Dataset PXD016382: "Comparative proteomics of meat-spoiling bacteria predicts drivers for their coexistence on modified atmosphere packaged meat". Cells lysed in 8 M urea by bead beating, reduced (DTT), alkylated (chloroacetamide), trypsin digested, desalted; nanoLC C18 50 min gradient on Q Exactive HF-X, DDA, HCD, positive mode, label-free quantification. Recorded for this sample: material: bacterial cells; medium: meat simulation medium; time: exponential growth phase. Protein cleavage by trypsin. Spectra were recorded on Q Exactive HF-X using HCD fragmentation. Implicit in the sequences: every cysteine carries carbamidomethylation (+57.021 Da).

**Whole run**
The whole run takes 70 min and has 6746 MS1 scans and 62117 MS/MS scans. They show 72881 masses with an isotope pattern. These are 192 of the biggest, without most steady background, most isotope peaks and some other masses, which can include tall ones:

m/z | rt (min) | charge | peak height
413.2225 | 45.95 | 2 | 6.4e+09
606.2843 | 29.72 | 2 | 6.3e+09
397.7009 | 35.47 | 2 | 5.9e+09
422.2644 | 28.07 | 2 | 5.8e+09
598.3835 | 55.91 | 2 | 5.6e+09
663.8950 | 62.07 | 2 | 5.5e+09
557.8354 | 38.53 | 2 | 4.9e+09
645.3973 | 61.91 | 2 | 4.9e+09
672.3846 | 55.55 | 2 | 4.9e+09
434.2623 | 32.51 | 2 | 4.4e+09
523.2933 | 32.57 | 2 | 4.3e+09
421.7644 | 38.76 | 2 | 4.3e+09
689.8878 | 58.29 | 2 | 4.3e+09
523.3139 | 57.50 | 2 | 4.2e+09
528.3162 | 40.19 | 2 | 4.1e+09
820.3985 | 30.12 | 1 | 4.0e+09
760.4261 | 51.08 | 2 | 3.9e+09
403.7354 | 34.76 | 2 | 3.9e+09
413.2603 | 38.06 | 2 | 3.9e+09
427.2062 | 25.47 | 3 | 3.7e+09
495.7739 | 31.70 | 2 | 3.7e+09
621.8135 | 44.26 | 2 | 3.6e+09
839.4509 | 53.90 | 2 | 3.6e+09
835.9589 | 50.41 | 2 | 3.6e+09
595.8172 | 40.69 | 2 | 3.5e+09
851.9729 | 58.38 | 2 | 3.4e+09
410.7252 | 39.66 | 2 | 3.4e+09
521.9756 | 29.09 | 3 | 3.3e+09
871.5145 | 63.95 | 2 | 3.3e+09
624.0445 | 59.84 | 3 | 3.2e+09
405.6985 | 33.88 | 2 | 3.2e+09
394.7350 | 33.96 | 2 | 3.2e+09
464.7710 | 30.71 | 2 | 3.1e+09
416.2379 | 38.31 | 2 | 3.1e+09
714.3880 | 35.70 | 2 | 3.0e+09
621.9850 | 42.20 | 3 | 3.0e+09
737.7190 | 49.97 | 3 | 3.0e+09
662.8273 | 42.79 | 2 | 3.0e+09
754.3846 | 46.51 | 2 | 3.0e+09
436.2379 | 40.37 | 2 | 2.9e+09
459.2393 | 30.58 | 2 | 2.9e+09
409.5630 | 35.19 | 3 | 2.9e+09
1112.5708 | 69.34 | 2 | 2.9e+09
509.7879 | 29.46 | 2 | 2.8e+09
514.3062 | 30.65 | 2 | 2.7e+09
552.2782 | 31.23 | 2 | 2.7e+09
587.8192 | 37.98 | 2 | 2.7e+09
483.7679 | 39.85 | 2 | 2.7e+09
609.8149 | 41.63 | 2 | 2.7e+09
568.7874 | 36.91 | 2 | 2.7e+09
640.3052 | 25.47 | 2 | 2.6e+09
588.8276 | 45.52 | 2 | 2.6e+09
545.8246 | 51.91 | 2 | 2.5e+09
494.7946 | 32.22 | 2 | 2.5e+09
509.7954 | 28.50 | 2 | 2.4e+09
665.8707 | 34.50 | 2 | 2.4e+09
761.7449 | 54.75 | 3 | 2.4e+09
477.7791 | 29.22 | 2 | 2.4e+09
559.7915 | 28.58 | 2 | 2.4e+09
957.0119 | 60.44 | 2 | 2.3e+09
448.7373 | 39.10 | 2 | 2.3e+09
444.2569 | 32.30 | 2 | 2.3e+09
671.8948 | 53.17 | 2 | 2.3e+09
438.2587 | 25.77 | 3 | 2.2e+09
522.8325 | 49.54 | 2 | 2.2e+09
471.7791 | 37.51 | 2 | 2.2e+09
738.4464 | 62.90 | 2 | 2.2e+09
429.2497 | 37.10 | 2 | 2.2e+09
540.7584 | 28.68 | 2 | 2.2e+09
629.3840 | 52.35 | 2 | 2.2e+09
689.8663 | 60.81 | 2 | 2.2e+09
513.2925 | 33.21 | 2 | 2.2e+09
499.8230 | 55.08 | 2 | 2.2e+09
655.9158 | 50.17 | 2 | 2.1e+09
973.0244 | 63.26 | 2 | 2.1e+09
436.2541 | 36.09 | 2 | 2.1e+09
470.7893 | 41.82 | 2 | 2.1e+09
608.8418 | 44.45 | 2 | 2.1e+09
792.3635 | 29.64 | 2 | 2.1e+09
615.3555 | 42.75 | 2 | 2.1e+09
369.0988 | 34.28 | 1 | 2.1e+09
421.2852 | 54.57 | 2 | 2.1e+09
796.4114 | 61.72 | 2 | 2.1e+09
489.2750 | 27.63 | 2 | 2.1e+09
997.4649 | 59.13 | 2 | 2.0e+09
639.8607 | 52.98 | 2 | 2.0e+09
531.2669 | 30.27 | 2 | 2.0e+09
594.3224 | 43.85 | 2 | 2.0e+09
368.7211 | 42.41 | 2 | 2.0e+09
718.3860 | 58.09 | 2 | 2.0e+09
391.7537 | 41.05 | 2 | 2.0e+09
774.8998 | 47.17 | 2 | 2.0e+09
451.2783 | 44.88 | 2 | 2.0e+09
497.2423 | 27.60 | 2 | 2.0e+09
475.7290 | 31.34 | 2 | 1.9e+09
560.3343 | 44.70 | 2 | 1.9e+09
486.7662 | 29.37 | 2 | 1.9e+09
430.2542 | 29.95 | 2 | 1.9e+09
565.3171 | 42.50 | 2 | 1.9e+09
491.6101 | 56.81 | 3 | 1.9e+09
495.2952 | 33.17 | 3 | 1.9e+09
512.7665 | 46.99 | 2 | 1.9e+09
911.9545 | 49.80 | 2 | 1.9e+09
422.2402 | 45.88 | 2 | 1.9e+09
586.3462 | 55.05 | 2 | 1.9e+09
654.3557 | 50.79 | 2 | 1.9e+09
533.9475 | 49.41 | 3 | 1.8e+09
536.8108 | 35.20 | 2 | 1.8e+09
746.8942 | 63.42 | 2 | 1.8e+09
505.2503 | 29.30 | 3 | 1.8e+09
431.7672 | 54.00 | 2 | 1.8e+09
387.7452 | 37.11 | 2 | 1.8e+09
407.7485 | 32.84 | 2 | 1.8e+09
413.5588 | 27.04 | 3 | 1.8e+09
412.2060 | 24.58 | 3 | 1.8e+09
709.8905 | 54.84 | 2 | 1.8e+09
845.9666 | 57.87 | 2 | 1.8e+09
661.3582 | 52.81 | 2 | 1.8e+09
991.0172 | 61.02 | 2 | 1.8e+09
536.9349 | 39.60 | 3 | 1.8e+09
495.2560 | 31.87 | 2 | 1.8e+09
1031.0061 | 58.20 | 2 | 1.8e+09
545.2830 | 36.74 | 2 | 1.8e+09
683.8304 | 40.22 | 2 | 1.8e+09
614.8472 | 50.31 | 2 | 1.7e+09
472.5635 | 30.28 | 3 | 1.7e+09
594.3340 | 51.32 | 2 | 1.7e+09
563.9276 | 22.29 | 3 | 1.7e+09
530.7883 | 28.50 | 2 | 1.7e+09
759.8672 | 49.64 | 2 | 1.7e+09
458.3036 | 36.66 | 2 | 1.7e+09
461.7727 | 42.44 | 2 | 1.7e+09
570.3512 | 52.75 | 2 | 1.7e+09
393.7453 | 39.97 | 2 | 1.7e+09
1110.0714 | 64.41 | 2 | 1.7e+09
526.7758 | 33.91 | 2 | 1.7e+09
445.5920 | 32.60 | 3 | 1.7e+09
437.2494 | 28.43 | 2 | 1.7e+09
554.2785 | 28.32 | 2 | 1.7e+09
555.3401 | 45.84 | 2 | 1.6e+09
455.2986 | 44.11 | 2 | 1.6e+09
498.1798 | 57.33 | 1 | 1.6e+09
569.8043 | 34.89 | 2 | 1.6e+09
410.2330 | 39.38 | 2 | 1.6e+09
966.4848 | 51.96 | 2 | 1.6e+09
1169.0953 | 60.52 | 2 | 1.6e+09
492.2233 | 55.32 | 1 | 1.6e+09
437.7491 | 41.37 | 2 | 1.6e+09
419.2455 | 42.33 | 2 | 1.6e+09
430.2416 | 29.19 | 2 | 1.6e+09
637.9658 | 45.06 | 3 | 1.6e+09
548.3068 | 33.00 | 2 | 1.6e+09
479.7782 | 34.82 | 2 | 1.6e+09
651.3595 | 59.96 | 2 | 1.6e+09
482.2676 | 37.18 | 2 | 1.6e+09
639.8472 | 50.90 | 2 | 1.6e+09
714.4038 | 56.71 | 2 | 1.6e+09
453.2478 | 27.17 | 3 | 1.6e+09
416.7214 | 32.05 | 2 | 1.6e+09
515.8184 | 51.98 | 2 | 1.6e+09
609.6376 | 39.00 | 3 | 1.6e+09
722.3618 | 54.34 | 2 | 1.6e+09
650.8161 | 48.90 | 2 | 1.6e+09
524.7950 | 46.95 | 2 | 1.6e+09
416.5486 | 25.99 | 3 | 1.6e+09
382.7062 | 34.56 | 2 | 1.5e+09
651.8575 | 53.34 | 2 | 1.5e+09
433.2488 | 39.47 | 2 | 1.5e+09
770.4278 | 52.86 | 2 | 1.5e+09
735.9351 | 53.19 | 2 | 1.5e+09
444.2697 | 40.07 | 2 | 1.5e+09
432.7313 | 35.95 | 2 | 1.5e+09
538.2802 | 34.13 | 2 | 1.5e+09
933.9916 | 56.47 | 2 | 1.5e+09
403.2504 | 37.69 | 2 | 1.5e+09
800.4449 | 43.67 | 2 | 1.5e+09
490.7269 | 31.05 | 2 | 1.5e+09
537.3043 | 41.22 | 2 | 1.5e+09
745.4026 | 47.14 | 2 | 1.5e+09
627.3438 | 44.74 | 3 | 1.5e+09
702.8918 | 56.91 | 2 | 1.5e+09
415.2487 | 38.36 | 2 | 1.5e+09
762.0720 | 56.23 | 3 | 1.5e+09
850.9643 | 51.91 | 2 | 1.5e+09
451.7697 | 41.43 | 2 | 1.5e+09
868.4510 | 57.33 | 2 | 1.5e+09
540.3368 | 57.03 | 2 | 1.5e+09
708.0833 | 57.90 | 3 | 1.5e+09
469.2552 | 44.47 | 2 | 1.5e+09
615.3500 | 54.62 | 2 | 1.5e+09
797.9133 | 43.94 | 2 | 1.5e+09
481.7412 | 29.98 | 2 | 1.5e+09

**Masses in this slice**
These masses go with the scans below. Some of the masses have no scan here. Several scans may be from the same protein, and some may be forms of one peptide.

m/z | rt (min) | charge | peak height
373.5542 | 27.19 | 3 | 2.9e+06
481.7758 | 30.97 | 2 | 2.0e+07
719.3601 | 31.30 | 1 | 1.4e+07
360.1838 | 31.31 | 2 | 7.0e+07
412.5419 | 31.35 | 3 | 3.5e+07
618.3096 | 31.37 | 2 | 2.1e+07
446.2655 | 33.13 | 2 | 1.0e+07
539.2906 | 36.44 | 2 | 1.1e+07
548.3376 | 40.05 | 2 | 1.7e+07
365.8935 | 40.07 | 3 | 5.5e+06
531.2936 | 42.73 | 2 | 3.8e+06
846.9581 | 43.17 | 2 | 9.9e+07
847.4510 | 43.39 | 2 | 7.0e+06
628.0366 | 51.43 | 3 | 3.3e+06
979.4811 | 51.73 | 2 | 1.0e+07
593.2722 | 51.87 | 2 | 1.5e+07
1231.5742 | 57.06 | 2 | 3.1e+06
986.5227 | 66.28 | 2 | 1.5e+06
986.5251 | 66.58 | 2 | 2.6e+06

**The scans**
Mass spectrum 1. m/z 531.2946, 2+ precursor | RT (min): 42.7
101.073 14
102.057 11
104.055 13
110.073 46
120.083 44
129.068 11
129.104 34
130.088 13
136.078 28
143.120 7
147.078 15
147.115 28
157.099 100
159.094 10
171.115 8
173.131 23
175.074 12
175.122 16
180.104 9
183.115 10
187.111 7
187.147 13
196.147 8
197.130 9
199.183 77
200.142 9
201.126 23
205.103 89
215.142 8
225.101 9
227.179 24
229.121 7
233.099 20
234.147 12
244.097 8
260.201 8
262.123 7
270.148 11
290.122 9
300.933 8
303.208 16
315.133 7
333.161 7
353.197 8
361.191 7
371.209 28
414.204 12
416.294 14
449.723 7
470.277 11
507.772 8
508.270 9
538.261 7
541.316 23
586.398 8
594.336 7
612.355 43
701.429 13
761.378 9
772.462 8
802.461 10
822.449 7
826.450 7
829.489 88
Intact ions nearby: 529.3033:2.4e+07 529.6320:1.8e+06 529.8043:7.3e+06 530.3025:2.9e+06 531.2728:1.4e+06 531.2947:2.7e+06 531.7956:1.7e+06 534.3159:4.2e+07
Candidates:
- TMGADAVIGVK 99%
Protein: UPF0145 protein CKN69_01580 (CKN69_01580, A0A5F0N562)
Identified fragments:
101.073 14 unknown
102.057 11 unknown
104.055 13 immonium M
110.073 46 unknown
120.083 44 unknown
129.068 11 unknown
129.104 34 y(1)-18
130.088 13 y(1)-17
136.078 28 unknown
143.120 7 unknown
147.078 15 unknown
147.115 28 y(1)
157.099 100 unknown
159.094 10 unknown
171.115 8 unknown
173.131 23 unknown
175.074 12 unknown
175.122 16 unknown
180.104 9 unknown
183.115 10 unknown
187.111 7 unknown
187.147 13 unknown
196.147 8 unknown
197.130 9 unknown
199.183 77 unknown
200.142 9 unknown
201.126 23 unknown
205.103 89 a(2)
215.142 8 unknown
225.101 9 unknown
227.179 24 unknown
229.121 7 unknown
233.099 20 b(2)
234.147 12 unknown
244.097 8 int(GAD)
260.201 8 unknown
262.123 7 a(3)
270.148 11 unknown
290.122 9 b(3)
300.933 8 unknown
303.208 16 y(3)
315.133 7 int(GADA)
333.161 7 unknown
353.197 8 unknown
361.191 7 unknown
371.209 28 unknown
414.204 12 unknown
416.294 14 y(4)
449.723 7 unknown
470.277 11 unknown
507.772 8 unknown
508.270 9 unknown
538.261 7 unknown
541.316 23 unknown
586.398 8 y(6)
594.336 7 unknown
612.355 43 unknown
701.429 13 y(7)
761.378 9 unknown
772.462 8 y(8)
802.461 10 unknown
822.449 7 unknown
826.450 7 unknown
829.489 88 y(9)

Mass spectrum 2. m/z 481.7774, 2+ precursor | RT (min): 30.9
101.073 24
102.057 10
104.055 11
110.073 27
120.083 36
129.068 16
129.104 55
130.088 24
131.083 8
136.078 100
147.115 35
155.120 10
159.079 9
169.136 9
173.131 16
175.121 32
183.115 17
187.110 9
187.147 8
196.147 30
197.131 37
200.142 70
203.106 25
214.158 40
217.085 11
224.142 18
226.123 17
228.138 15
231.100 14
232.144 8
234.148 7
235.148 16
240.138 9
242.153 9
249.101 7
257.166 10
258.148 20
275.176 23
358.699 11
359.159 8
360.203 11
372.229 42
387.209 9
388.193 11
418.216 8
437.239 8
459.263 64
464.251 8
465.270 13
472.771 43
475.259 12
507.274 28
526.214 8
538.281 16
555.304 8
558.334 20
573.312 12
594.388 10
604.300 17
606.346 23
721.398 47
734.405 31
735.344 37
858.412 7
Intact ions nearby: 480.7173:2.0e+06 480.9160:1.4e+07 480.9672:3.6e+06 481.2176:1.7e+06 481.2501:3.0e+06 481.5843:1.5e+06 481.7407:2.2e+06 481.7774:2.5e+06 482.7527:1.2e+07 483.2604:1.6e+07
Candidates:
- QIYVSPQK 99%
Protein: Histidine phosphatase family protein (CKN69_02315, A0A2R8A408)
Identified fragments:
101.073 24 a(1)
102.057 10 unknown
104.055 11 unknown
110.073 27 unknown
120.083 36 unknown
129.068 16 unknown
129.104 55 y(1)-18
130.088 24 y(1)-17
131.083 8 unknown
136.078 100 immonium Y
147.115 35 y(1)
155.120 10 unknown
159.079 9 unknown
169.136 9 unknown
173.131 16 unknown
175.121 32 unknown
183.115 17 unknown
187.110 9 unknown
187.147 8 unknown
196.147 30 unknown
197.131 37 unknown
200.142 70 unknown
203.106 25 unknown
214.158 40 a(2)
217.085 11 unknown
224.142 18 b(2)-18
226.123 17 unknown
228.138 15 unknown
231.100 14 unknown
232.144 8 unknown
234.148 7 unknown
235.148 16 unknown
240.138 9 unknown
242.153 9 b(2)
249.101 7 unknown
257.166 10 y(2)-18
258.148 20 y(2)-17
275.176 23 y(2)
358.699 11 unknown
359.159 8 unknown
360.203 11 unknown
372.229 42 y(3)
387.209 9 b(3)-18
388.193 11 b(3)-17
418.216 8 unknown
437.239 8 unknown
459.263 64 y(4)
464.251 8 unknown
465.270 13 unknown
472.771 43 parent-18^2
475.259 12 unknown
507.274 28 unknown
526.214 8 unknown
538.281 16 unknown
555.304 8 unknown
558.334 20 y(5)
573.312 12 b(5)-18
594.388 10 unknown
604.300 17 unknown
606.346 23 unknown
721.398 47 y(6)
734.405 31 unknown
735.344 37 unknown
858.412 7 unknown
Probably mixed in: TEQVFQGR, charge 2, m/z 482.75; its peaks: 175.121 is y(1); 231.100 is b(2); 232.144 is y(2); 359.159 is b(3); 360.203 is y(3); 507.274 is y(4); 606.346 is y(5); 734.405 is y(6)

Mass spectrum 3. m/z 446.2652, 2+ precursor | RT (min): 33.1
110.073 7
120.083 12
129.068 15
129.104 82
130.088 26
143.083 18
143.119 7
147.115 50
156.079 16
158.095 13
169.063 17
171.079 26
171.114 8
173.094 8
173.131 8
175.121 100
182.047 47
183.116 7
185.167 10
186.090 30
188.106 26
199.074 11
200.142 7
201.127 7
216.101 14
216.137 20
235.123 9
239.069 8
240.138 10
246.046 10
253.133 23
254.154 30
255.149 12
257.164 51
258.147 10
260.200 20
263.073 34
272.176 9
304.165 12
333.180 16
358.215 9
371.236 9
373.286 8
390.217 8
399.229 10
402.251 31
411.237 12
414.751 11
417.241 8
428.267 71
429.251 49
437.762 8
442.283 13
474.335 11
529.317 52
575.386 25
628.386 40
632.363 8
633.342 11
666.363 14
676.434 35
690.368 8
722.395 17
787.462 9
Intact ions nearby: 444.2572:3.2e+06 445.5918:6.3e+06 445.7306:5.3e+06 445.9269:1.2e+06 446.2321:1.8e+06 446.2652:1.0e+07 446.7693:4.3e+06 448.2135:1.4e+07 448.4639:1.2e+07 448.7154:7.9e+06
Candidates:
- NTTTTLIK 99%
Protein: Histidine phosphatase family protein (CKN69_02315, A0A2R8A408)
Identified fragments:
110.073 7 unknown
120.083 12 unknown
129.068 15 unknown
129.104 82 y(1)-18
130.088 26 y(1)-17
143.083 18 unknown
143.119 7 unknown
147.115 50 y(1)
156.079 16 unknown
158.095 13 unknown
169.063 17 unknown
171.079 26 unknown
171.114 8 unknown
173.094 8 unknown
173.131 8 unknown
175.121 100 unknown
182.047 47 unknown
183.116 7 unknown
185.167 10 unknown
186.090 30 unknown
188.106 26 a(2)
199.074 11 b(2)-17
200.142 7 unknown
201.127 7 unknown
216.101 14 b(2)
216.137 20 unknown
235.123 9 unknown
239.069 8 unknown
240.138 10 unknown
246.046 10 unknown
253.133 23 unknown
254.154 30 unknown
255.149 12 unknown
257.164 51 unknown
258.147 10 unknown
260.200 20 y(2)
263.073 34 unknown
272.176 9 unknown
304.165 12 unknown
333.180 16 unknown
358.215 9 unknown
371.236 9 unknown
373.286 8 y(3)
390.217 8 unknown
399.229 10 unknown
402.251 31 unknown
411.237 12 unknown
414.751 11 unknown
417.241 8 unknown
428.267 71 unknown
429.251 49 unknown
437.762 8 unknown
442.283 13 unknown
474.335 11 y(4)
529.317 52 unknown
575.386 25 y(5)
628.386 40 unknown
632.363 8 unknown
633.342 11 unknown
666.363 14 unknown
676.434 35 y(6)
690.368 8 unknown
722.395 17 unknown
787.462 9 unknown

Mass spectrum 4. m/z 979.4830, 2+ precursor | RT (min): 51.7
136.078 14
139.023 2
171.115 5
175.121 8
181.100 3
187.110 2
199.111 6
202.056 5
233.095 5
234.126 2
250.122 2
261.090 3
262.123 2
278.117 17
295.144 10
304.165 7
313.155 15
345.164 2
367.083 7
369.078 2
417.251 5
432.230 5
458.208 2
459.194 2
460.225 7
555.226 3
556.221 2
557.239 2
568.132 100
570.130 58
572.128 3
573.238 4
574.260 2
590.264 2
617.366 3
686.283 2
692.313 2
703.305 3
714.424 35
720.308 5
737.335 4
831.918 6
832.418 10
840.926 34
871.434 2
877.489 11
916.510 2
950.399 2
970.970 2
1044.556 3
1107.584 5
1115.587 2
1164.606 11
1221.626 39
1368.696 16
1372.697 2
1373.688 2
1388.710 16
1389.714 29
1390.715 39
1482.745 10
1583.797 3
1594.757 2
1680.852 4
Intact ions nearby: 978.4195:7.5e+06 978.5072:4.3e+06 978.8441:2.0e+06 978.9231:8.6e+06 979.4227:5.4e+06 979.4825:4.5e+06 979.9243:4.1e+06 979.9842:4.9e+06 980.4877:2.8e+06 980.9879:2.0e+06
Candidates:
- YNPTNFGGETYPSLIER 99%
Protein: Histidine phosphatase family protein (CKN69_02315, A0A2R8A408)
Identified fragments:
136.078 14 immonium Y
139.023 2 unknown
171.115 5 int(PT-28)
175.121 8 y(1)
181.100 3 int(PT-18)
187.110 2 unknown
199.111 6 int(PT)
202.056 5 unknown
233.095 5 unknown
234.126 2 int(NF-28)
250.122 2 a(2)
261.090 3 b(2)-17
262.123 2 int(NF)
278.117 17 b(2)
295.144 10 int(NPT-18)
304.165 7 y(2)
313.155 15 int(NPT)
345.164 2 unknown
367.083 7 unknown
369.078 2 unknown
417.251 5 y(3)
432.230 5 unknown
458.208 2 b(4)-18
459.194 2 b(4)-17
460.225 7 int(PTNF)
555.226 3 unknown
556.221 2 unknown
557.239 2 unknown
568.132 100 unknown
570.130 58 unknown
572.128 3 unknown
573.238 4 b(5)-17
574.260 2 unknown
590.264 2 b(5)
617.366 3 y(5)
686.283 2 unknown
692.313 2 unknown
703.305 3 unknown
714.424 35 y(6)
720.308 5 b(6)-17
737.335 4 b(6)
831.918 6 y(15)-18^2
832.418 10 y(15)-17^2
840.926 34 y(15)^2
871.434 2 unknown
877.489 11 y(7)
916.510 2 unknown
950.399 2 unknown
970.970 2 parent-17^2
1044.556 3 unknown
1107.584 5 y(9)
1115.587 2 unknown
1164.606 11 y(10)
1221.626 39 y(11)
1368.696 16 y(12)
1372.697 2 unknown
1373.688 2 unknown
1388.710 16 unknown
1389.714 29 unknown
1390.715 39 unknown
1482.745 10 y(13)
1583.797 3 y(14)
1594.757 2 unknown
1680.852 4 y(15)

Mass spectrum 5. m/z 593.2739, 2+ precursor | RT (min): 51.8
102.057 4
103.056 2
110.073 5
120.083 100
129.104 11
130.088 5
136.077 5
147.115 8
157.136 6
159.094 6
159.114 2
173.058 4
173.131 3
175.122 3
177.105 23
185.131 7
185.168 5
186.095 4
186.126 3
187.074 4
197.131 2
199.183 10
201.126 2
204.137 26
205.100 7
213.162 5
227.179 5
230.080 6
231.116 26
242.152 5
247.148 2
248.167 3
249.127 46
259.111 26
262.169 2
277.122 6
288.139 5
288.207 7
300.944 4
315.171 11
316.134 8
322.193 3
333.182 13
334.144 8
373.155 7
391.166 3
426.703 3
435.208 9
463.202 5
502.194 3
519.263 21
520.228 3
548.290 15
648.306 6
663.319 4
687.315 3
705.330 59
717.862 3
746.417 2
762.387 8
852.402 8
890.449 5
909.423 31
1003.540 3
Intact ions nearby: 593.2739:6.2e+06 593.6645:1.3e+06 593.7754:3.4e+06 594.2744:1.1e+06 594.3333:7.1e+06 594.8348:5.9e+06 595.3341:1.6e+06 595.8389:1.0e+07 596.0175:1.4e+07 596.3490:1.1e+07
Candidates:
- EFGFGEWEGK 99%
Protein: Histidine phosphatase family protein (CKN69_02315, A0A2R8A408)
Identified fragments:
102.057 4 a(1)
103.056 2 unknown
110.073 5 unknown
120.083 100 immonium F
129.104 11 y(1)-18
130.088 5 y(1)-17
136.077 5 unknown
147.115 8 y(1)
157.136 6 unknown
159.094 6 immonium W
159.114 2 unknown
173.058 4 unknown
173.131 3 unknown
175.122 3 unknown
177.105 23 int(FG-28)
185.131 7 unknown
185.168 5 unknown
186.095 4 unknown
186.126 3 y(2)-18
187.074 4 int(GE)
197.131 2 unknown
199.183 10 unknown
201.126 2 unknown
204.137 26 y(2)
205.100 7 int(FG)
213.162 5 unknown
227.179 5 unknown
230.080 6 unknown
231.116 26 unknown
242.152 5 unknown
247.148 2 unknown
248.167 3 unknown
249.127 46 a(2)
259.111 26 b(2)-18
262.169 2 unknown
277.122 6 b(2)
288.139 5 unknown
288.207 7 unknown
300.944 4 unknown
315.171 11 y(3)-18
316.134 8 b(3)-18
322.193 3 unknown
333.182 13 y(3)
334.144 8 b(3)
373.155 7 int(GEW)
391.166 3 int(GFGE)
426.703 3 y(7)^2
435.208 9 unknown
463.202 5 b(4)-18
502.194 3 unknown
519.263 21 y(4)
520.228 3 b(5)-18
548.290 15 unknown
648.306 6 y(5)
663.319 4 unknown
687.315 3 y(6)-18
705.330 59 y(6)
717.862 3 unknown
746.417 2 unknown
762.387 8 unknown
852.402 8 y(7)
890.449 5 unknown
909.423 31 y(8)
1003.540 3 unknown

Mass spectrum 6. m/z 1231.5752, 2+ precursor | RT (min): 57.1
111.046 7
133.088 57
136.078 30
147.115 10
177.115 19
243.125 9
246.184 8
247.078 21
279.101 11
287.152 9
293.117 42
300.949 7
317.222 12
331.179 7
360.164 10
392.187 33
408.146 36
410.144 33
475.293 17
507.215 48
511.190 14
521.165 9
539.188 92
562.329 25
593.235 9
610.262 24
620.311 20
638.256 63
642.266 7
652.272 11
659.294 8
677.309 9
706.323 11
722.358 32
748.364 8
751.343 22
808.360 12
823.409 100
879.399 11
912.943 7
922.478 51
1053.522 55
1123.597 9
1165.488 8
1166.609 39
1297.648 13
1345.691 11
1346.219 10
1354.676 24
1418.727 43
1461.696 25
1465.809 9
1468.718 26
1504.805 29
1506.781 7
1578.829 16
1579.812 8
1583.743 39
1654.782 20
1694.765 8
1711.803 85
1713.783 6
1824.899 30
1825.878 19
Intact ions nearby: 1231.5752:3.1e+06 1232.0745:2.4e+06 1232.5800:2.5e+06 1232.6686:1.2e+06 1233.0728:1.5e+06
Candidates:
- MDYEVLGADNGMLMVTCSGTAVK 99%
Protein: UPF0145 protein CKN69_01580 (CKN69_01580, A0A5F0N562)
Identified fragments:
111.046 7 unknown
133.088 57 unknown
136.078 30 immonium Y
147.115 10 y(1)
177.115 19 unknown
243.125 9 unknown
246.184 8 y(2)
247.078 21 b(2)
279.101 11 int(DY)
287.152 9 unknown
293.117 42 int(YE)
300.949 7 unknown
317.222 12 y(3)
331.179 7 unknown
360.164 10 unknown
392.187 33 int(YEV)
408.146 36 int(DYE)
410.144 33 b(3)
475.293 17 y(5)
507.215 48 int(DYEV)
511.190 14 a(4)
521.165 9 unknown
539.188 92 b(4)
562.329 25 y(6)
593.235 9 unknown
610.262 24 a(5)
620.311 20 unknown
638.256 63 b(5)
642.266 7 unknown
652.272 11 unknown
659.294 8 unknown
677.309 9 unknown
706.323 11 unknown
722.358 32 y(7)
748.364 8 unknown
751.343 22 b(6)
808.360 12 b(7)
823.409 100 y(8)
879.399 11 b(8)
912.943 7 y(18)^2
922.478 51 y(9)
1053.522 55 y(10)
1123.597 9 unknown
1165.488 8 b(11)
1166.609 39 y(11)
1297.648 13 y(12)
1345.691 11 unknown
1346.219 10 unknown
1354.676 24 y(13)
1418.727 43 unknown
1461.696 25 unknown
1465.809 9 unknown
1468.718 26 y(14)
1504.805 29 unknown
1506.781 7 unknown
1578.829 16 unknown
1579.812 8 unknown
1583.743 39 y(15)
1654.782 20 y(16)
1694.765 8 y(17)-17
1711.803 85 y(17)
1713.783 6 unknown
1824.899 30 y(18)
1825.878 19 unknown

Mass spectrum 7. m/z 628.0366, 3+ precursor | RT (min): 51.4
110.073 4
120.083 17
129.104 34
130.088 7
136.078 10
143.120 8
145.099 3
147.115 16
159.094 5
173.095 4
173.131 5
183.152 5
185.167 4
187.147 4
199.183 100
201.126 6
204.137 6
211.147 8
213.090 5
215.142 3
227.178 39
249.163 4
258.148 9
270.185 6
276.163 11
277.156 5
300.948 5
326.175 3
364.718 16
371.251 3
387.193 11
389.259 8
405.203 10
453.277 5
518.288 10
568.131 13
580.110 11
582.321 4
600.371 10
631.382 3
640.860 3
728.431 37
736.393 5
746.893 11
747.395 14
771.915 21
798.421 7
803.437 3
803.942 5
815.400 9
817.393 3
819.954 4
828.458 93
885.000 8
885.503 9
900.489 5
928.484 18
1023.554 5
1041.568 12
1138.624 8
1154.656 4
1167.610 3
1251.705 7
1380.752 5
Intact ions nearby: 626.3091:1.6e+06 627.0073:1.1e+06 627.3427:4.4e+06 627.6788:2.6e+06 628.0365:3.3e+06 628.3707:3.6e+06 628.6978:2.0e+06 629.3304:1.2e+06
Candidates:
- LILAEREESIPLIEEK 90%
Protein: Histidine phosphatase family protein (CKN69_02315, A0A2R8A408)
Identified fragments:
110.073 4 unknown
120.083 17 unknown
129.104 34 y(1)-18
130.088 7 y(1)-17
136.078 10 unknown
143.120 8 unknown
145.099 3 unknown
147.115 16 y(1)
159.094 5 unknown
173.095 4 unknown
173.131 5 int(SI-28)
183.152 5 int(IP-28)
185.167 4 unknown
187.147 4 unknown
199.183 100 a(2)
201.126 6 int(SI)
204.137 6 unknown
211.147 8 int(IP)
213.090 5 unknown
215.142 3 unknown
227.178 39 b(2)
249.163 4 unknown
258.148 9 y(2)-18
270.185 6 unknown
276.163 11 unknown
277.156 5 unknown
300.948 5 unknown
326.175 3 unknown
364.718 16 y(6)^2
371.251 3 unknown
387.193 11 y(3)-18
389.259 8 unknown
405.203 10 y(3)
453.277 5 int(PLIE)
518.288 10 y(4)
568.131 13 unknown
580.110 11 unknown
582.321 4 int(PLIEE)
600.371 10 unknown
631.382 3 unknown
640.860 3 unknown
728.431 37 y(6)
736.393 5 y(12)^2
746.893 11 unknown
747.395 14 unknown
771.915 21 y(13)^2
798.421 7 unknown
803.437 3 unknown
803.942 5 unknown
815.400 9 unknown
817.393 3 unknown
819.954 4 unknown
828.458 93 y(14)^2
885.000 8 y(15)^2
885.503 9 y(15)^2 isotope
900.489 5 unknown
928.484 18 unknown
1023.554 5 b(9)-18
1041.568 12 b(9)
1138.624 8 unknown
1154.656 4 b(10)
1167.610 3 unknown
1251.705 7 b(11)
1380.752 5 unknown

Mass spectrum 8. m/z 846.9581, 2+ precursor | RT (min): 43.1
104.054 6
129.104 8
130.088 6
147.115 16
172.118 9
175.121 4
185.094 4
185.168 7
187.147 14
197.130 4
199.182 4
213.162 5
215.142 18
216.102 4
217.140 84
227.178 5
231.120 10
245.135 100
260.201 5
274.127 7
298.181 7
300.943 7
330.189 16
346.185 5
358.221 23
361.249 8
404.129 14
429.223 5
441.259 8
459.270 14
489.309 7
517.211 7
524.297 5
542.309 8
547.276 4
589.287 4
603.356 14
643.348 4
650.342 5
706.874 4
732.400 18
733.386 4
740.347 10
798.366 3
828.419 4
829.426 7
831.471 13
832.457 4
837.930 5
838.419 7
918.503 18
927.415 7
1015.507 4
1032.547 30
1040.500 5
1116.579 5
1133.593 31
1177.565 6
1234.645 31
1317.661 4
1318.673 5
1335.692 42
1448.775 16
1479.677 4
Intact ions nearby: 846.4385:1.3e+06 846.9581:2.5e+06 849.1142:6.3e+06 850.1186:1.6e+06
Candidates:
- MIITTTNSVENQTIK 99%
Protein: UPF0145 protein CKN69_01580 (CKN69_01580, A0A5F0N562)
Identified fragments:
104.054 6 immonium M
129.104 8 y(1)-18
130.088 6 y(1)-17
147.115 16 y(1)
172.118 9 unknown
175.121 4 unknown
185.094 4 unknown
185.168 7 unknown
187.147 14 int(IT-28)
197.130 4 int(IT-18)
199.182 4 int(II-28)
213.162 5 unknown
215.142 18 int(IT)
216.102 4 int(TN)
217.140 84 a(2)
227.178 5 int(II)
231.120 10 unknown
245.135 100 b(2)
260.201 5 y(2)
274.127 7 unknown
298.181 7 unknown
300.943 7 unknown
330.189 16 unknown
346.185 5 unknown
358.221 23 b(3)
361.249 8 y(3)
404.129 14 unknown
429.223 5 unknown
441.259 8 b(4)-18
459.270 14 b(4)
489.309 7 y(4)
517.211 7 unknown
524.297 5 unknown
542.309 8 b(5)-18
547.276 4 unknown
589.287 4 unknown
603.356 14 y(5)
643.348 4 unknown
650.342 5 unknown
706.874 4 unknown
732.400 18 y(6)
733.386 4 unknown
740.347 10 unknown
798.366 3 unknown
828.419 4 unknown
829.426 7 unknown
831.471 13 y(7)
832.457 4 unknown
837.930 5 unknown
838.419 7 unknown
918.503 18 y(8)
927.415 7 unknown
1015.507 4 unknown
1032.547 30 y(9)
1040.500 5 unknown
1116.579 5 y(10)-17
1133.593 31 y(10)
1177.565 6 unknown
1234.645 31 y(11)
1317.661 4 unknown
1318.673 5 y(12)-17
1335.692 42 y(12)
1448.775 16 y(13)
1479.677 4 unknown

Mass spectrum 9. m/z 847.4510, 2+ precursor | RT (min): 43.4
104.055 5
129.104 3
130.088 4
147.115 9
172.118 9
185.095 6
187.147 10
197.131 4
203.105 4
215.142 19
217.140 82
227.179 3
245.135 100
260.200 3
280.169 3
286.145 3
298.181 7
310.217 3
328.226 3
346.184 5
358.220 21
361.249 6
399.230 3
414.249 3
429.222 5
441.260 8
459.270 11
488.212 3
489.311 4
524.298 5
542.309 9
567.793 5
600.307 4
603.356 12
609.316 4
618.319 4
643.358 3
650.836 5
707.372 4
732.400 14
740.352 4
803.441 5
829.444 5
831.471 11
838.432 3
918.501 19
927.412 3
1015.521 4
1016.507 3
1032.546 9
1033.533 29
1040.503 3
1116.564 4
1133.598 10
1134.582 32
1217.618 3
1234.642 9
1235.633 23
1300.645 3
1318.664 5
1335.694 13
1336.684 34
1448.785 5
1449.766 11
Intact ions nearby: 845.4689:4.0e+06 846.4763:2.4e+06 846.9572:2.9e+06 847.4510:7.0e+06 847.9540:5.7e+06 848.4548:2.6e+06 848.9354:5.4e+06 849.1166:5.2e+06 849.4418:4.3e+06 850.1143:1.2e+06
Against scan 8, this peptide measures about 0.99 Da heavier. Shared peaks include that scan's y(1), y(2), y(3), y(4), y(5), y(6), y(7) and y(8). Shifted by that mass: that scan's y(9) to 1033.533, y(10) to 1134.582, y(11) to 1235.633, y(12) to 1336.684, y(13) to 1449.766.
Candidates:
- MIITTTN[Deamidated]SVENQTIK 99%
Protein: UPF0145 protein CKN69_01580 (CKN69_01580, A0A5F0N562)
Identified fragments:
104.055 5 immonium M
129.104 3 y(1)-18
130.088 4 y(1)-17
147.115 9 y(1)
172.118 9 unknown
185.095 6 int(TT-18)
187.147 10 int(IT-28)
197.131 4 int(IT-18)
203.105 4 int(TT)
215.142 19 int(IT)
217.140 82 a(2)
227.179 3 int(II)
245.135 100 b(2)
260.200 3 y(2)
280.169 3 unknown
286.145 3 unknown
298.181 7 unknown
310.217 3 int(IIT-18)
328.226 3 int(IIT)
346.184 5 unknown
358.220 21 b(3)
361.249 6 y(3)
399.230 3 unknown
414.249 3 unknown
429.222 5 unknown
441.260 8 b(4)-18
459.270 11 b(4)
488.212 3 unknown
489.311 4 y(4)
524.298 5 unknown
542.309 9 b(5)-18
567.793 5 y(10)^2
600.307 4 unknown
603.356 12 y(5)
609.316 4 y(11)-18^2
618.319 4 y(11)^2
643.358 3 b(6)-18
650.836 5 unknown
707.372 4 unknown
732.400 14 y(6)
740.352 4 unknown
803.441 5 unknown
829.444 5 unknown
831.471 11 y(7)
838.432 3 unknown
918.501 19 y(8)
927.412 3 unknown
1015.521 4 y(9)-18
1016.507 3 y(9)-17
1032.546 9 unknown
1033.533 29 y(9)
1040.503 3 unknown
1116.564 4 y(10)-18
1133.598 10 unknown
1134.582 32 y(10)
1217.618 3 y(11)-18
1234.642 9 unknown
1235.633 23 y(11)
1300.645 3 unknown
1318.664 5 y(12)-18
1335.694 13 unknown
1336.684 34 y(12)
1448.785 5 unknown
1449.766 11 y(13)

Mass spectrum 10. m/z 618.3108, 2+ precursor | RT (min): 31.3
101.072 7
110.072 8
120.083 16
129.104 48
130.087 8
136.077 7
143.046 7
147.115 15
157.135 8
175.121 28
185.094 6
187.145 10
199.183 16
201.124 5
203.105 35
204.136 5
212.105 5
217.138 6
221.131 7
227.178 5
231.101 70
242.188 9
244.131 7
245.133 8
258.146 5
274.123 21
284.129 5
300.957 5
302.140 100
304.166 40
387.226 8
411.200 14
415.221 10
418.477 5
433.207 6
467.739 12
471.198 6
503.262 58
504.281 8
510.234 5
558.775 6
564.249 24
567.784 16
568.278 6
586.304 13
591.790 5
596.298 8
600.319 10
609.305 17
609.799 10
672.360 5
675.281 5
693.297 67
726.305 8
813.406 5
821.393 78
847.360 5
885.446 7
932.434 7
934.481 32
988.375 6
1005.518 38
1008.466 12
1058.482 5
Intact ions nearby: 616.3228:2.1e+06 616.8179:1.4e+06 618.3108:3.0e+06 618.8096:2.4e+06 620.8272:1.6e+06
Candidates:
- TEALKEMEER 99%
Protein: UPF0145 protein CKN69_01580 (CKN69_01580, A0A5F0N562)
Identified fragments:
101.072 7 unknown
110.072 8 unknown
120.083 16 unknown
129.104 48 unknown
130.087 8 unknown
136.077 7 unknown
143.046 7 unknown
147.115 15 unknown
157.135 8 unknown
175.121 28 y(1)
185.094 6 unknown
187.145 10 unknown
199.183 16 unknown
201.124 5 unknown
203.105 35 a(2)
204.136 5 unknown
212.105 5 unknown
217.138 6 unknown
221.131 7 unknown
227.178 5 unknown
231.101 70 b(2)
242.188 9 int(LK)
244.131 7 unknown
245.133 8 unknown
258.146 5 int(KE)
274.123 21 unknown
284.129 5 b(3)-18
300.957 5 unknown
302.140 100 b(3)
304.166 40 y(2)
387.226 8 a(4)
411.200 14 y(6)^2
415.221 10 b(4)
418.477 5 unknown
433.207 6 y(3)
467.739 12 y(7)^2
471.198 6 unknown
503.262 58 y(8)^2
504.281 8 unknown
510.234 5 unknown
558.775 6 y(9)-18^2
564.249 24 y(4)
567.784 16 y(9)^2
568.278 6 unknown
586.304 13 unknown
591.790 5 unknown
596.298 8 unknown
600.319 10 unknown
609.305 17 parent-18^2
609.799 10 parent-17^2
672.360 5 b(6)
675.281 5 y(5)-18
693.297 67 y(5)
726.305 8 unknown
813.406 5 unknown
821.393 78 y(6)
847.360 5 unknown
885.446 7 unknown
932.434 7 unknown
934.481 32 y(7)
988.375 6 unknown
1005.518 38 y(8)
1008.466 12 unknown
1058.482 5 unknown

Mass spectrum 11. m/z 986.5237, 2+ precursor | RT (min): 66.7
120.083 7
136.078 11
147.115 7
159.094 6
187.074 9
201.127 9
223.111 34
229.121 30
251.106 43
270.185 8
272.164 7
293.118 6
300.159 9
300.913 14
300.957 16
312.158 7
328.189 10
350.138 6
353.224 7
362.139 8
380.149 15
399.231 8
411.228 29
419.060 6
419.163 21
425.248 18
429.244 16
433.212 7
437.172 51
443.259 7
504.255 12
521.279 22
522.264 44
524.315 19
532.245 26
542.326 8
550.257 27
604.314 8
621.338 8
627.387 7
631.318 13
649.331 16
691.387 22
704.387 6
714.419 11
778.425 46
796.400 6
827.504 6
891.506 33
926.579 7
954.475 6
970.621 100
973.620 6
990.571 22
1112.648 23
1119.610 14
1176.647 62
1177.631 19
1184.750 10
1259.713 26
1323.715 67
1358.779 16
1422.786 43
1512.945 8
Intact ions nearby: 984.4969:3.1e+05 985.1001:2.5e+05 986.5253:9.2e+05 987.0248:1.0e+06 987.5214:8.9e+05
Candidates:
- SYEGIVFGEVISGINM[Oxidation]LK 99%
Protein: UPF0145 protein CKN69_01580 (CKN69_01580, A0A5F0N562)
Identified fragments:
120.083 7 immonium F
136.078 11 immonium Y
147.115 7 y(1)
159.094 6 unknown
187.074 9 int(EG)
201.127 9 int(IS)
223.111 34 a(2)
229.121 30 int(EV)
251.106 43 b(2)
270.185 8 int(GIV)
272.164 7 unknown
293.118 6 int(YE)
300.159 9 int(EGI)
300.913 14 unknown
300.957 16 unknown
312.158 7 unknown
328.189 10 unknown
350.138 6 int(YEG)
353.224 7 unknown
362.139 8 b(3)-18
380.149 15 b(3)
399.231 8 int(EGIV)
411.228 29 unknown
419.060 6 unknown
419.163 21 b(4)-18
425.248 18 unknown
429.244 16 unknown
433.212 7 int(VFGE)
437.172 51 b(4)
443.259 7 unknown
504.255 12 y(4)-17
521.279 22 y(4)
522.264 44 a(5)
524.315 19 unknown
532.245 26 b(5)-18
542.326 8 unknown
550.257 27 b(5)
604.314 8 unknown
621.338 8 unknown
627.387 7 y(6)-64
631.318 13 b(6)-18
649.331 16 b(6)
691.387 22 y(6)
704.387 6 unknown
714.419 11 y(7)-64
778.425 46 y(7)
796.400 6 b(7)
827.504 6 y(8)-64
891.506 33 y(8)
926.579 7 y(9)-64
954.475 6 unknown
970.621 100 unknown
973.620 6 unknown
990.571 22 y(9)
1112.648 23 y(11)-64
1119.610 14 y(10)
1176.647 62 y(11)
1177.631 19 unknown
1184.750 10 unknown
1259.713 26 y(12)-64
1323.715 67 y(12)
1358.779 16 y(13)-64
1422.786 43 y(13)
1512.945 8 unknown

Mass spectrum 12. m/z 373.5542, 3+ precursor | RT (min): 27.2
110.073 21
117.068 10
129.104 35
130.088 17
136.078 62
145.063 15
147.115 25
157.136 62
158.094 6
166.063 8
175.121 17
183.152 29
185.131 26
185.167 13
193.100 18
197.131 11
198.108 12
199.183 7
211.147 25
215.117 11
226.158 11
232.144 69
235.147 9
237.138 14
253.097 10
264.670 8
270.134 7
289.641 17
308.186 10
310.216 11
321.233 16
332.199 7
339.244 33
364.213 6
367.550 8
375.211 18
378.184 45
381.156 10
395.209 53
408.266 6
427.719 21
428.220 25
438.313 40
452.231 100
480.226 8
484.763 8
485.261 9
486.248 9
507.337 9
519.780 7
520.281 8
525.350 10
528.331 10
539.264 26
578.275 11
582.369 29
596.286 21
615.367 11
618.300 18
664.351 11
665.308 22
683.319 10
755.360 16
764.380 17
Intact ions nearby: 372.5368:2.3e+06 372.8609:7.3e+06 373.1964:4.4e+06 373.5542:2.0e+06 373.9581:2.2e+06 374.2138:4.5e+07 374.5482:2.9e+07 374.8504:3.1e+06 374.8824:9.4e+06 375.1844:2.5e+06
Candidates:
- QIYVSPQKR 90%
Protein: Histidine phosphatase family protein (CKN69_02315, A0A2R8A408)
Identified fragments:
110.073 21 unknown
117.068 10 unknown
129.104 35 unknown
130.088 17 unknown
136.078 62 immonium Y
145.063 15 unknown
147.115 25 unknown
157.136 62 unknown
158.094 6 y(1)-17
166.063 8 unknown
175.121 17 y(1)
183.152 29 unknown
185.131 26 unknown
185.167 13 unknown
193.100 18 unknown
197.131 11 unknown
198.108 12 unknown
199.183 7 unknown
211.147 25 unknown
215.117 11 unknown
226.158 11 unknown
232.144 69 unknown
235.147 9 unknown
237.138 14 unknown
253.097 10 unknown
264.670 8 y(4)^2
270.134 7 unknown
289.641 17 unknown
308.186 10 y(5)^2
310.216 11 unknown
321.233 16 unknown
332.199 7 unknown
339.244 33 unknown
364.213 6 unknown
367.550 8 parent-18^3
375.211 18 unknown
378.184 45 unknown
381.156 10 unknown
395.209 53 unknown
408.266 6 unknown
427.719 21 unknown
428.220 25 unknown
438.313 40 unknown
452.231 100 unknown
480.226 8 unknown
484.763 8 unknown
485.261 9 unknown
486.248 9 unknown
507.337 9 unknown
519.780 7 unknown
520.281 8 unknown
525.350 10 unknown
528.331 10 y(4)
539.264 26 unknown
578.275 11 unknown
582.369 29 unknown
596.286 21 unknown
615.367 11 y(5)
618.300 18 unknown
664.351 11 unknown
665.308 22 unknown
683.319 10 unknown
755.360 16 unknown
764.380 17 unknown
Probably mixed in: KPIVSGSGYGR, charge 3, m/z 374.21; its peaks: 226.158 is b(2); 232.144 is y(2); 339.244 is b(3); 395.209 is y(3); 438.313 is b(4); 452.231 is y(4); 525.350 is b(5); 539.264 is y(5); 582.369 is b(6); 596.286 is y(6); 683.319 is y(7)

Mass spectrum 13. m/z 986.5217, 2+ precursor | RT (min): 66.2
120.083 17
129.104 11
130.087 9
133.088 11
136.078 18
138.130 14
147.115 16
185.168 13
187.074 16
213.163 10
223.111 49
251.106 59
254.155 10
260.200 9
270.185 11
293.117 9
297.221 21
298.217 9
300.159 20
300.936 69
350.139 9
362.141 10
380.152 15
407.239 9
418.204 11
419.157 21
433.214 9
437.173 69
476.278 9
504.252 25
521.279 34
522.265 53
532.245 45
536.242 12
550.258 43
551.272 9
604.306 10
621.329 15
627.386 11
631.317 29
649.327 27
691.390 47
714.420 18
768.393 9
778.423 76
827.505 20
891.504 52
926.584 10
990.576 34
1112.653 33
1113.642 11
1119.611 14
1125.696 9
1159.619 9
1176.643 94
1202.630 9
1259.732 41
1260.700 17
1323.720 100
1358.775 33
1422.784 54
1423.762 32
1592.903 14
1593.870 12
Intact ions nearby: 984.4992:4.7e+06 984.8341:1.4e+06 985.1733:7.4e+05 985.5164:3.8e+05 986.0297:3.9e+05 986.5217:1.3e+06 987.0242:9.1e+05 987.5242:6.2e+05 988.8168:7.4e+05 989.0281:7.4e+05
Same precursor as scan 11 and at about the same time. Recurring here: scan 11's y(6), y(7), y(8), y(9), y(10), y(11), y(12) and y(13).
Candidates:
- SYEGIVFGEVISGINM[Oxidation]LK 99%
Protein: UPF0145 protein CKN69_01580 (CKN69_01580, A0A5F0N562)
Identified fragments:
120.083 17 immonium F
129.104 11 y(1)-18
130.087 9 y(1)-17
133.088 11 unknown
136.078 18 immonium Y
138.130 14 unknown
147.115 16 y(1)
185.168 13 int(IV-28)
187.074 16 int(EG)
213.163 10 int(IV)
223.111 49 a(2)
251.106 59 b(2)
254.155 10 unknown
260.200 9 y(2)
270.185 11 int(GIV)
293.117 9 int(YE)
297.221 21 unknown
298.217 9 unknown
300.159 20 int(EGI)
300.936 69 unknown
350.139 9 int(YEG)
362.141 10 b(3)-18
380.152 15 b(3)
407.239 9 y(3)
418.204 11 unknown
419.157 21 b(4)-18
433.214 9 int(VFGE)
437.173 69 b(4)
476.278 9 unknown
504.252 25 y(4)-17
521.279 34 y(4)
522.265 53 a(5)
532.245 45 b(5)-18
536.242 12 unknown
550.258 43 b(5)
551.272 9 unknown
604.306 10 unknown
621.329 15 a(6)
627.386 11 y(6)-64
631.317 29 b(6)-18
649.327 27 b(6)
691.390 47 y(6)
714.420 18 y(7)-64
768.393 9 unknown
778.423 76 y(7)
827.505 20 y(8)-64
891.504 52 y(8)
926.584 10 y(9)-64
990.576 34 y(9)
1112.653 33 unknown
1113.642 11 unknown
1119.611 14 y(10)
1125.696 9 unknown
1159.619 9 y(11)-17
1176.643 94 y(11)
1202.630 9 unknown
1259.732 41 unknown
1260.700 17 unknown
1323.720 100 y(12)
1358.775 33 unknown
1422.784 54 y(13)
1423.762 32 unknown
1592.903 14 y(15)
1593.870 12 unknown

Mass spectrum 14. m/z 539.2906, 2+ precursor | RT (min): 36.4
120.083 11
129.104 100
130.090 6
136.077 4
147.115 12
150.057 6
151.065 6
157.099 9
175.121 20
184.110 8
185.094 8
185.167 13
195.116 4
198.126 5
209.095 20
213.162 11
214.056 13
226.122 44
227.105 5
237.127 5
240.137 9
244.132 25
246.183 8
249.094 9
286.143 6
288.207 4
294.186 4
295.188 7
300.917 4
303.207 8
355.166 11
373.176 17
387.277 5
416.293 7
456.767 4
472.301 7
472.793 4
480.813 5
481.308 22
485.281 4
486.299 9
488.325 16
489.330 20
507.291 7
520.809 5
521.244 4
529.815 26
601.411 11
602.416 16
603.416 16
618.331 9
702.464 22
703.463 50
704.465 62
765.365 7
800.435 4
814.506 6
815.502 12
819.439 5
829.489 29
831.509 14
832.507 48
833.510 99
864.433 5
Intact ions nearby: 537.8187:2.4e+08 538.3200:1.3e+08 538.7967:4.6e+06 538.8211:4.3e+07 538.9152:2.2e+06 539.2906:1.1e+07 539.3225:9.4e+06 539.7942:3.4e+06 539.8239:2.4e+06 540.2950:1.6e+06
Compared with scan 1, the neutral mass is about 15.99 Da heavier. The peaks in common include that scan's y(1), y(3), y(4) and y(9). Shifted by that mass: scan 1's b(2) to 249.094.
Candidates:
- TM[Oxidation]GADAVIGVK 90%
Protein: UPF0145 protein CKN69_01580 (CKN69_01580, A0A5F0N562)
Identified fragments:
120.083 11 unknown
129.104 100 y(1)-18
130.090 6 y(1)-17
136.077 4 unknown
147.115 12 y(1)
150.057 6 unknown
151.065 6 unknown
157.099 9 unknown
175.121 20 unknown
184.110 8 unknown
185.094 8 b(2)-64
185.167 13 unknown
195.116 4 unknown
198.126 5 unknown
209.095 20 unknown
213.162 11 unknown
214.056 13 unknown
226.122 44 unknown
227.105 5 unknown
237.127 5 unknown
240.137 9 unknown
244.132 25 unknown
246.183 8 y(2)
249.094 9 b(2)
286.143 6 unknown
288.207 4 unknown
294.186 4 unknown
295.188 7 unknown
300.917 4 unknown
303.207 8 y(3)
355.166 11 unknown
373.176 17 unknown
387.277 5 unknown
416.293 7 y(4)
456.767 4 unknown
472.301 7 unknown
472.793 4 unknown
480.813 5 unknown
481.308 22 unknown
485.281 4 unknown
486.299 9 unknown
488.325 16 unknown
489.330 20 unknown
507.291 7 parent-64^2
520.809 5 unknown
521.244 4 unknown
529.815 26 unknown
601.411 11 unknown
602.416 16 unknown
603.416 16 unknown
618.331 9 unknown
702.464 22 unknown
703.463 50 unknown
704.465 62 unknown
765.365 7 unknown
800.435 4 unknown
814.506 6 unknown
815.502 12 unknown
819.439 5 unknown
829.489 29 y(9)
831.509 14 unknown
832.507 48 unknown
833.510 99 unknown
864.433 5 unknown

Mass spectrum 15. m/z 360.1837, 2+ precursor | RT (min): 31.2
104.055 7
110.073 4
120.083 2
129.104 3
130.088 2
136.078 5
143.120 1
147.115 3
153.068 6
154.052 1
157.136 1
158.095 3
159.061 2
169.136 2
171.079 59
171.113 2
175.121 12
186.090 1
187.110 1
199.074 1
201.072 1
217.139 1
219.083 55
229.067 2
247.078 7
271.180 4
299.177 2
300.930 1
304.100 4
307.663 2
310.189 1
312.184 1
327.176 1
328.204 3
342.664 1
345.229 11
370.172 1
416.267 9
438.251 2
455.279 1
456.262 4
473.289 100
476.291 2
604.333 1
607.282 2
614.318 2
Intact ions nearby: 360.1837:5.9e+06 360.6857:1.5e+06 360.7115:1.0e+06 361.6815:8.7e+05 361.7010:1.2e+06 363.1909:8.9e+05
Candidates:
- DMGAGLR 99%
Protein: UPF0145 protein CKN69_01580 (CKN69_01580, A0A5F0N562)
Identified fragments:
104.055 7 immonium M
110.073 4 unknown
120.083 2 unknown
129.104 3 unknown
130.088 2 unknown
136.078 5 unknown
143.120 1 unknown
147.115 3 unknown
153.068 6 unknown
154.052 1 unknown
157.136 1 unknown
158.095 3 y(1)-17
159.061 2 unknown
169.136 2 unknown
171.079 59 unknown
171.113 2 unknown
175.121 12 y(1)
186.090 1 int(GAG)
187.110 1 unknown
199.074 1 unknown
201.072 1 unknown
217.139 1 unknown
219.083 55 a(2)
229.067 2 b(2)-18
247.078 7 b(2)
271.180 4 y(2)-17
299.177 2 int(GAGL)
300.930 1 unknown
304.100 4 b(3)
307.663 2 unknown
310.189 1 unknown
312.184 1 unknown
327.176 1 unknown
328.204 3 y(3)-17
342.664 1 unknown
345.229 11 y(3)
370.172 1 unknown
416.267 9 y(4)
438.251 2 unknown
455.279 1 unknown
456.262 4 y(5)-17
473.289 100 y(5)
476.291 2 unknown
604.333 1 y(6)
607.282 2 unknown
614.318 2 unknown

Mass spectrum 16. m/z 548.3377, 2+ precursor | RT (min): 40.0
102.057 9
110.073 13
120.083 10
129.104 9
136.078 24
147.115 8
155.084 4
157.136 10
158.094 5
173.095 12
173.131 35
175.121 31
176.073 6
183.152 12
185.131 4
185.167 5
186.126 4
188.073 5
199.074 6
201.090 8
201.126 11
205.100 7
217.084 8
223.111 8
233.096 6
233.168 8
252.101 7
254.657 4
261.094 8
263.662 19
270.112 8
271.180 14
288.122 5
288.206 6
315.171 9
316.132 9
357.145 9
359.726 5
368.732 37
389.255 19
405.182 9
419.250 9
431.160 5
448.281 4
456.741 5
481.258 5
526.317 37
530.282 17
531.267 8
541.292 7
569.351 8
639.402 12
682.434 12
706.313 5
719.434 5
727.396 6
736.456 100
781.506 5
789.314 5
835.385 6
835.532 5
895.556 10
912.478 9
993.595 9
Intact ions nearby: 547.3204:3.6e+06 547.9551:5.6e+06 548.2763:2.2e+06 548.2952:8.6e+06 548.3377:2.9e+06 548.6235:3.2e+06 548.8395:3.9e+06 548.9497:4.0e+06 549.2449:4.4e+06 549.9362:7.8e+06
Candidates:
- SLNVIHTALK 90%
Protein: Histidine phosphatase family protein (CKN69_02315, A0A2R8A408)
Identified fragments:
102.057 9 unknown
110.073 13 immonium H
120.083 10 unknown
129.104 9 y(1)-18
136.078 24 unknown
147.115 8 y(1)
155.084 4 unknown
157.136 10 unknown
158.094 5 unknown
173.095 12 unknown
173.131 35 a(2)
175.121 31 unknown
176.073 6 unknown
183.152 12 unknown
185.131 4 unknown
185.167 5 unknown
186.126 4 unknown
188.073 5 unknown
199.074 6 unknown
201.090 8 unknown
201.126 11 b(2)
205.100 7 unknown
217.084 8 unknown
223.111 8 unknown
233.096 6 unknown
233.168 8 unknown
252.101 7 unknown
254.657 4 unknown
261.094 8 unknown
263.662 19 unknown
270.112 8 unknown
271.180 14 unknown
288.122 5 unknown
288.206 6 unknown
315.171 9 b(3)
316.132 9 unknown
357.145 9 unknown
359.726 5 unknown
368.732 37 unknown
389.255 19 unknown
405.182 9 unknown
419.250 9 unknown
431.160 5 unknown
448.281 4 y(8)^2
456.741 5 unknown
481.258 5 unknown
526.317 37 unknown
530.282 17 unknown
531.267 8 unknown
541.292 7 unknown
569.351 8 y(5)
639.402 12 unknown
682.434 12 y(6)
706.313 5 unknown
719.434 5 unknown
727.396 6 unknown
736.456 100 unknown
781.506 5 y(7)
789.314 5 unknown
835.385 6 unknown
835.532 5 unknown
895.556 10 y(8)
912.478 9 unknown
993.595 9 unknown

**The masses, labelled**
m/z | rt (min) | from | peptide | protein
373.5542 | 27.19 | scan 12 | QIYVSPQKR | Histidine phosphatase family protein (A0A2R8A408)
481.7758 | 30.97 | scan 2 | QIYVSPQK | Histidine phosphatase family protein (A0A2R8A408)
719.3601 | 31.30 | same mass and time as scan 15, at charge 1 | DMGAGLR | UPF0145 protein CKN69_01580 (A0A5F0N562)
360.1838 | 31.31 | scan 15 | DMGAGLR | UPF0145 protein CKN69_01580 (A0A5F0N562)
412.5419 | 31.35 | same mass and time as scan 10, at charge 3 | TEALKEMEER | UPF0145 protein CKN69_01580 (A0A5F0N562)
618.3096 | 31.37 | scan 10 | TEALKEMEER | UPF0145 protein CKN69_01580 (A0A5F0N562)
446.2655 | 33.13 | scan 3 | NTTTTLIK | Histidine phosphatase family protein (A0A2R8A408)
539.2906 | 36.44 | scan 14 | TM[Oxidation]GADAVIGVK | UPF0145 protein CKN69_01580 (A0A5F0N562)
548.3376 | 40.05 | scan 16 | SLNVIHTALK | Histidine phosphatase family protein (A0A2R8A408)
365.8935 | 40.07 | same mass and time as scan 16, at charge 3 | SLNVIHTALK | Histidine phosphatase family protein (A0A2R8A408)
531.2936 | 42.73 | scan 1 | TMGADAVIGVK | UPF0145 protein CKN69_01580 (A0A5F0N562)
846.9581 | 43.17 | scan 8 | MIITTTNSVENQTIK | UPF0145 protein CKN69_01580 (A0A5F0N562)
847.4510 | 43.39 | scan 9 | MIITTTN[Deamidated]SVENQTIK | UPF0145 protein CKN69_01580 (A0A5F0N562)
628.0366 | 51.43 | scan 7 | LILAEREESIPLIEEK | Histidine phosphatase family protein (A0A2R8A408)
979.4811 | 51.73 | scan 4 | YNPTNFGGETYPSLIER | Histidine phosphatase family protein (A0A2R8A408)
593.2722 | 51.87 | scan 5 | EFGFGEWEGK | Histidine phosphatase family protein (A0A2R8A408)
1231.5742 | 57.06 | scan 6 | MDYEVLGADNGMLMVTCSGTAVK | UPF0145 protein CKN69_01580 (A0A5F0N562)
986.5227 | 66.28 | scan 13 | SYEGIVFGEVISGINM[Oxidation]LK | UPF0145 protein CKN69_01580 (A0A5F0N562)
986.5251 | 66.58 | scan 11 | SYEGIVFGEVISGINM[Oxidation]LK | UPF0145 protein CKN69_01580 (A0A5F0N562)

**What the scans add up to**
- Scans 1, 6, 8, 9, 10, 11, 13, 14 and 15: 6 peptides of UPF0145 protein CKN69_01580 (CKN69_01580, A0A5F0N562). These scans cover residues 1-40, 59-68 and 71-104 of its 106 residues.
- Scans 2, 3, 4, 5, 7, 12 and 16: 7 peptides of Histidine phosphatase family protein (CKN69_02315, A0A2R8A408). These scans cover residues 51-59, 66-81, 85-94, 117-143 and 192-199 of its 207 residues.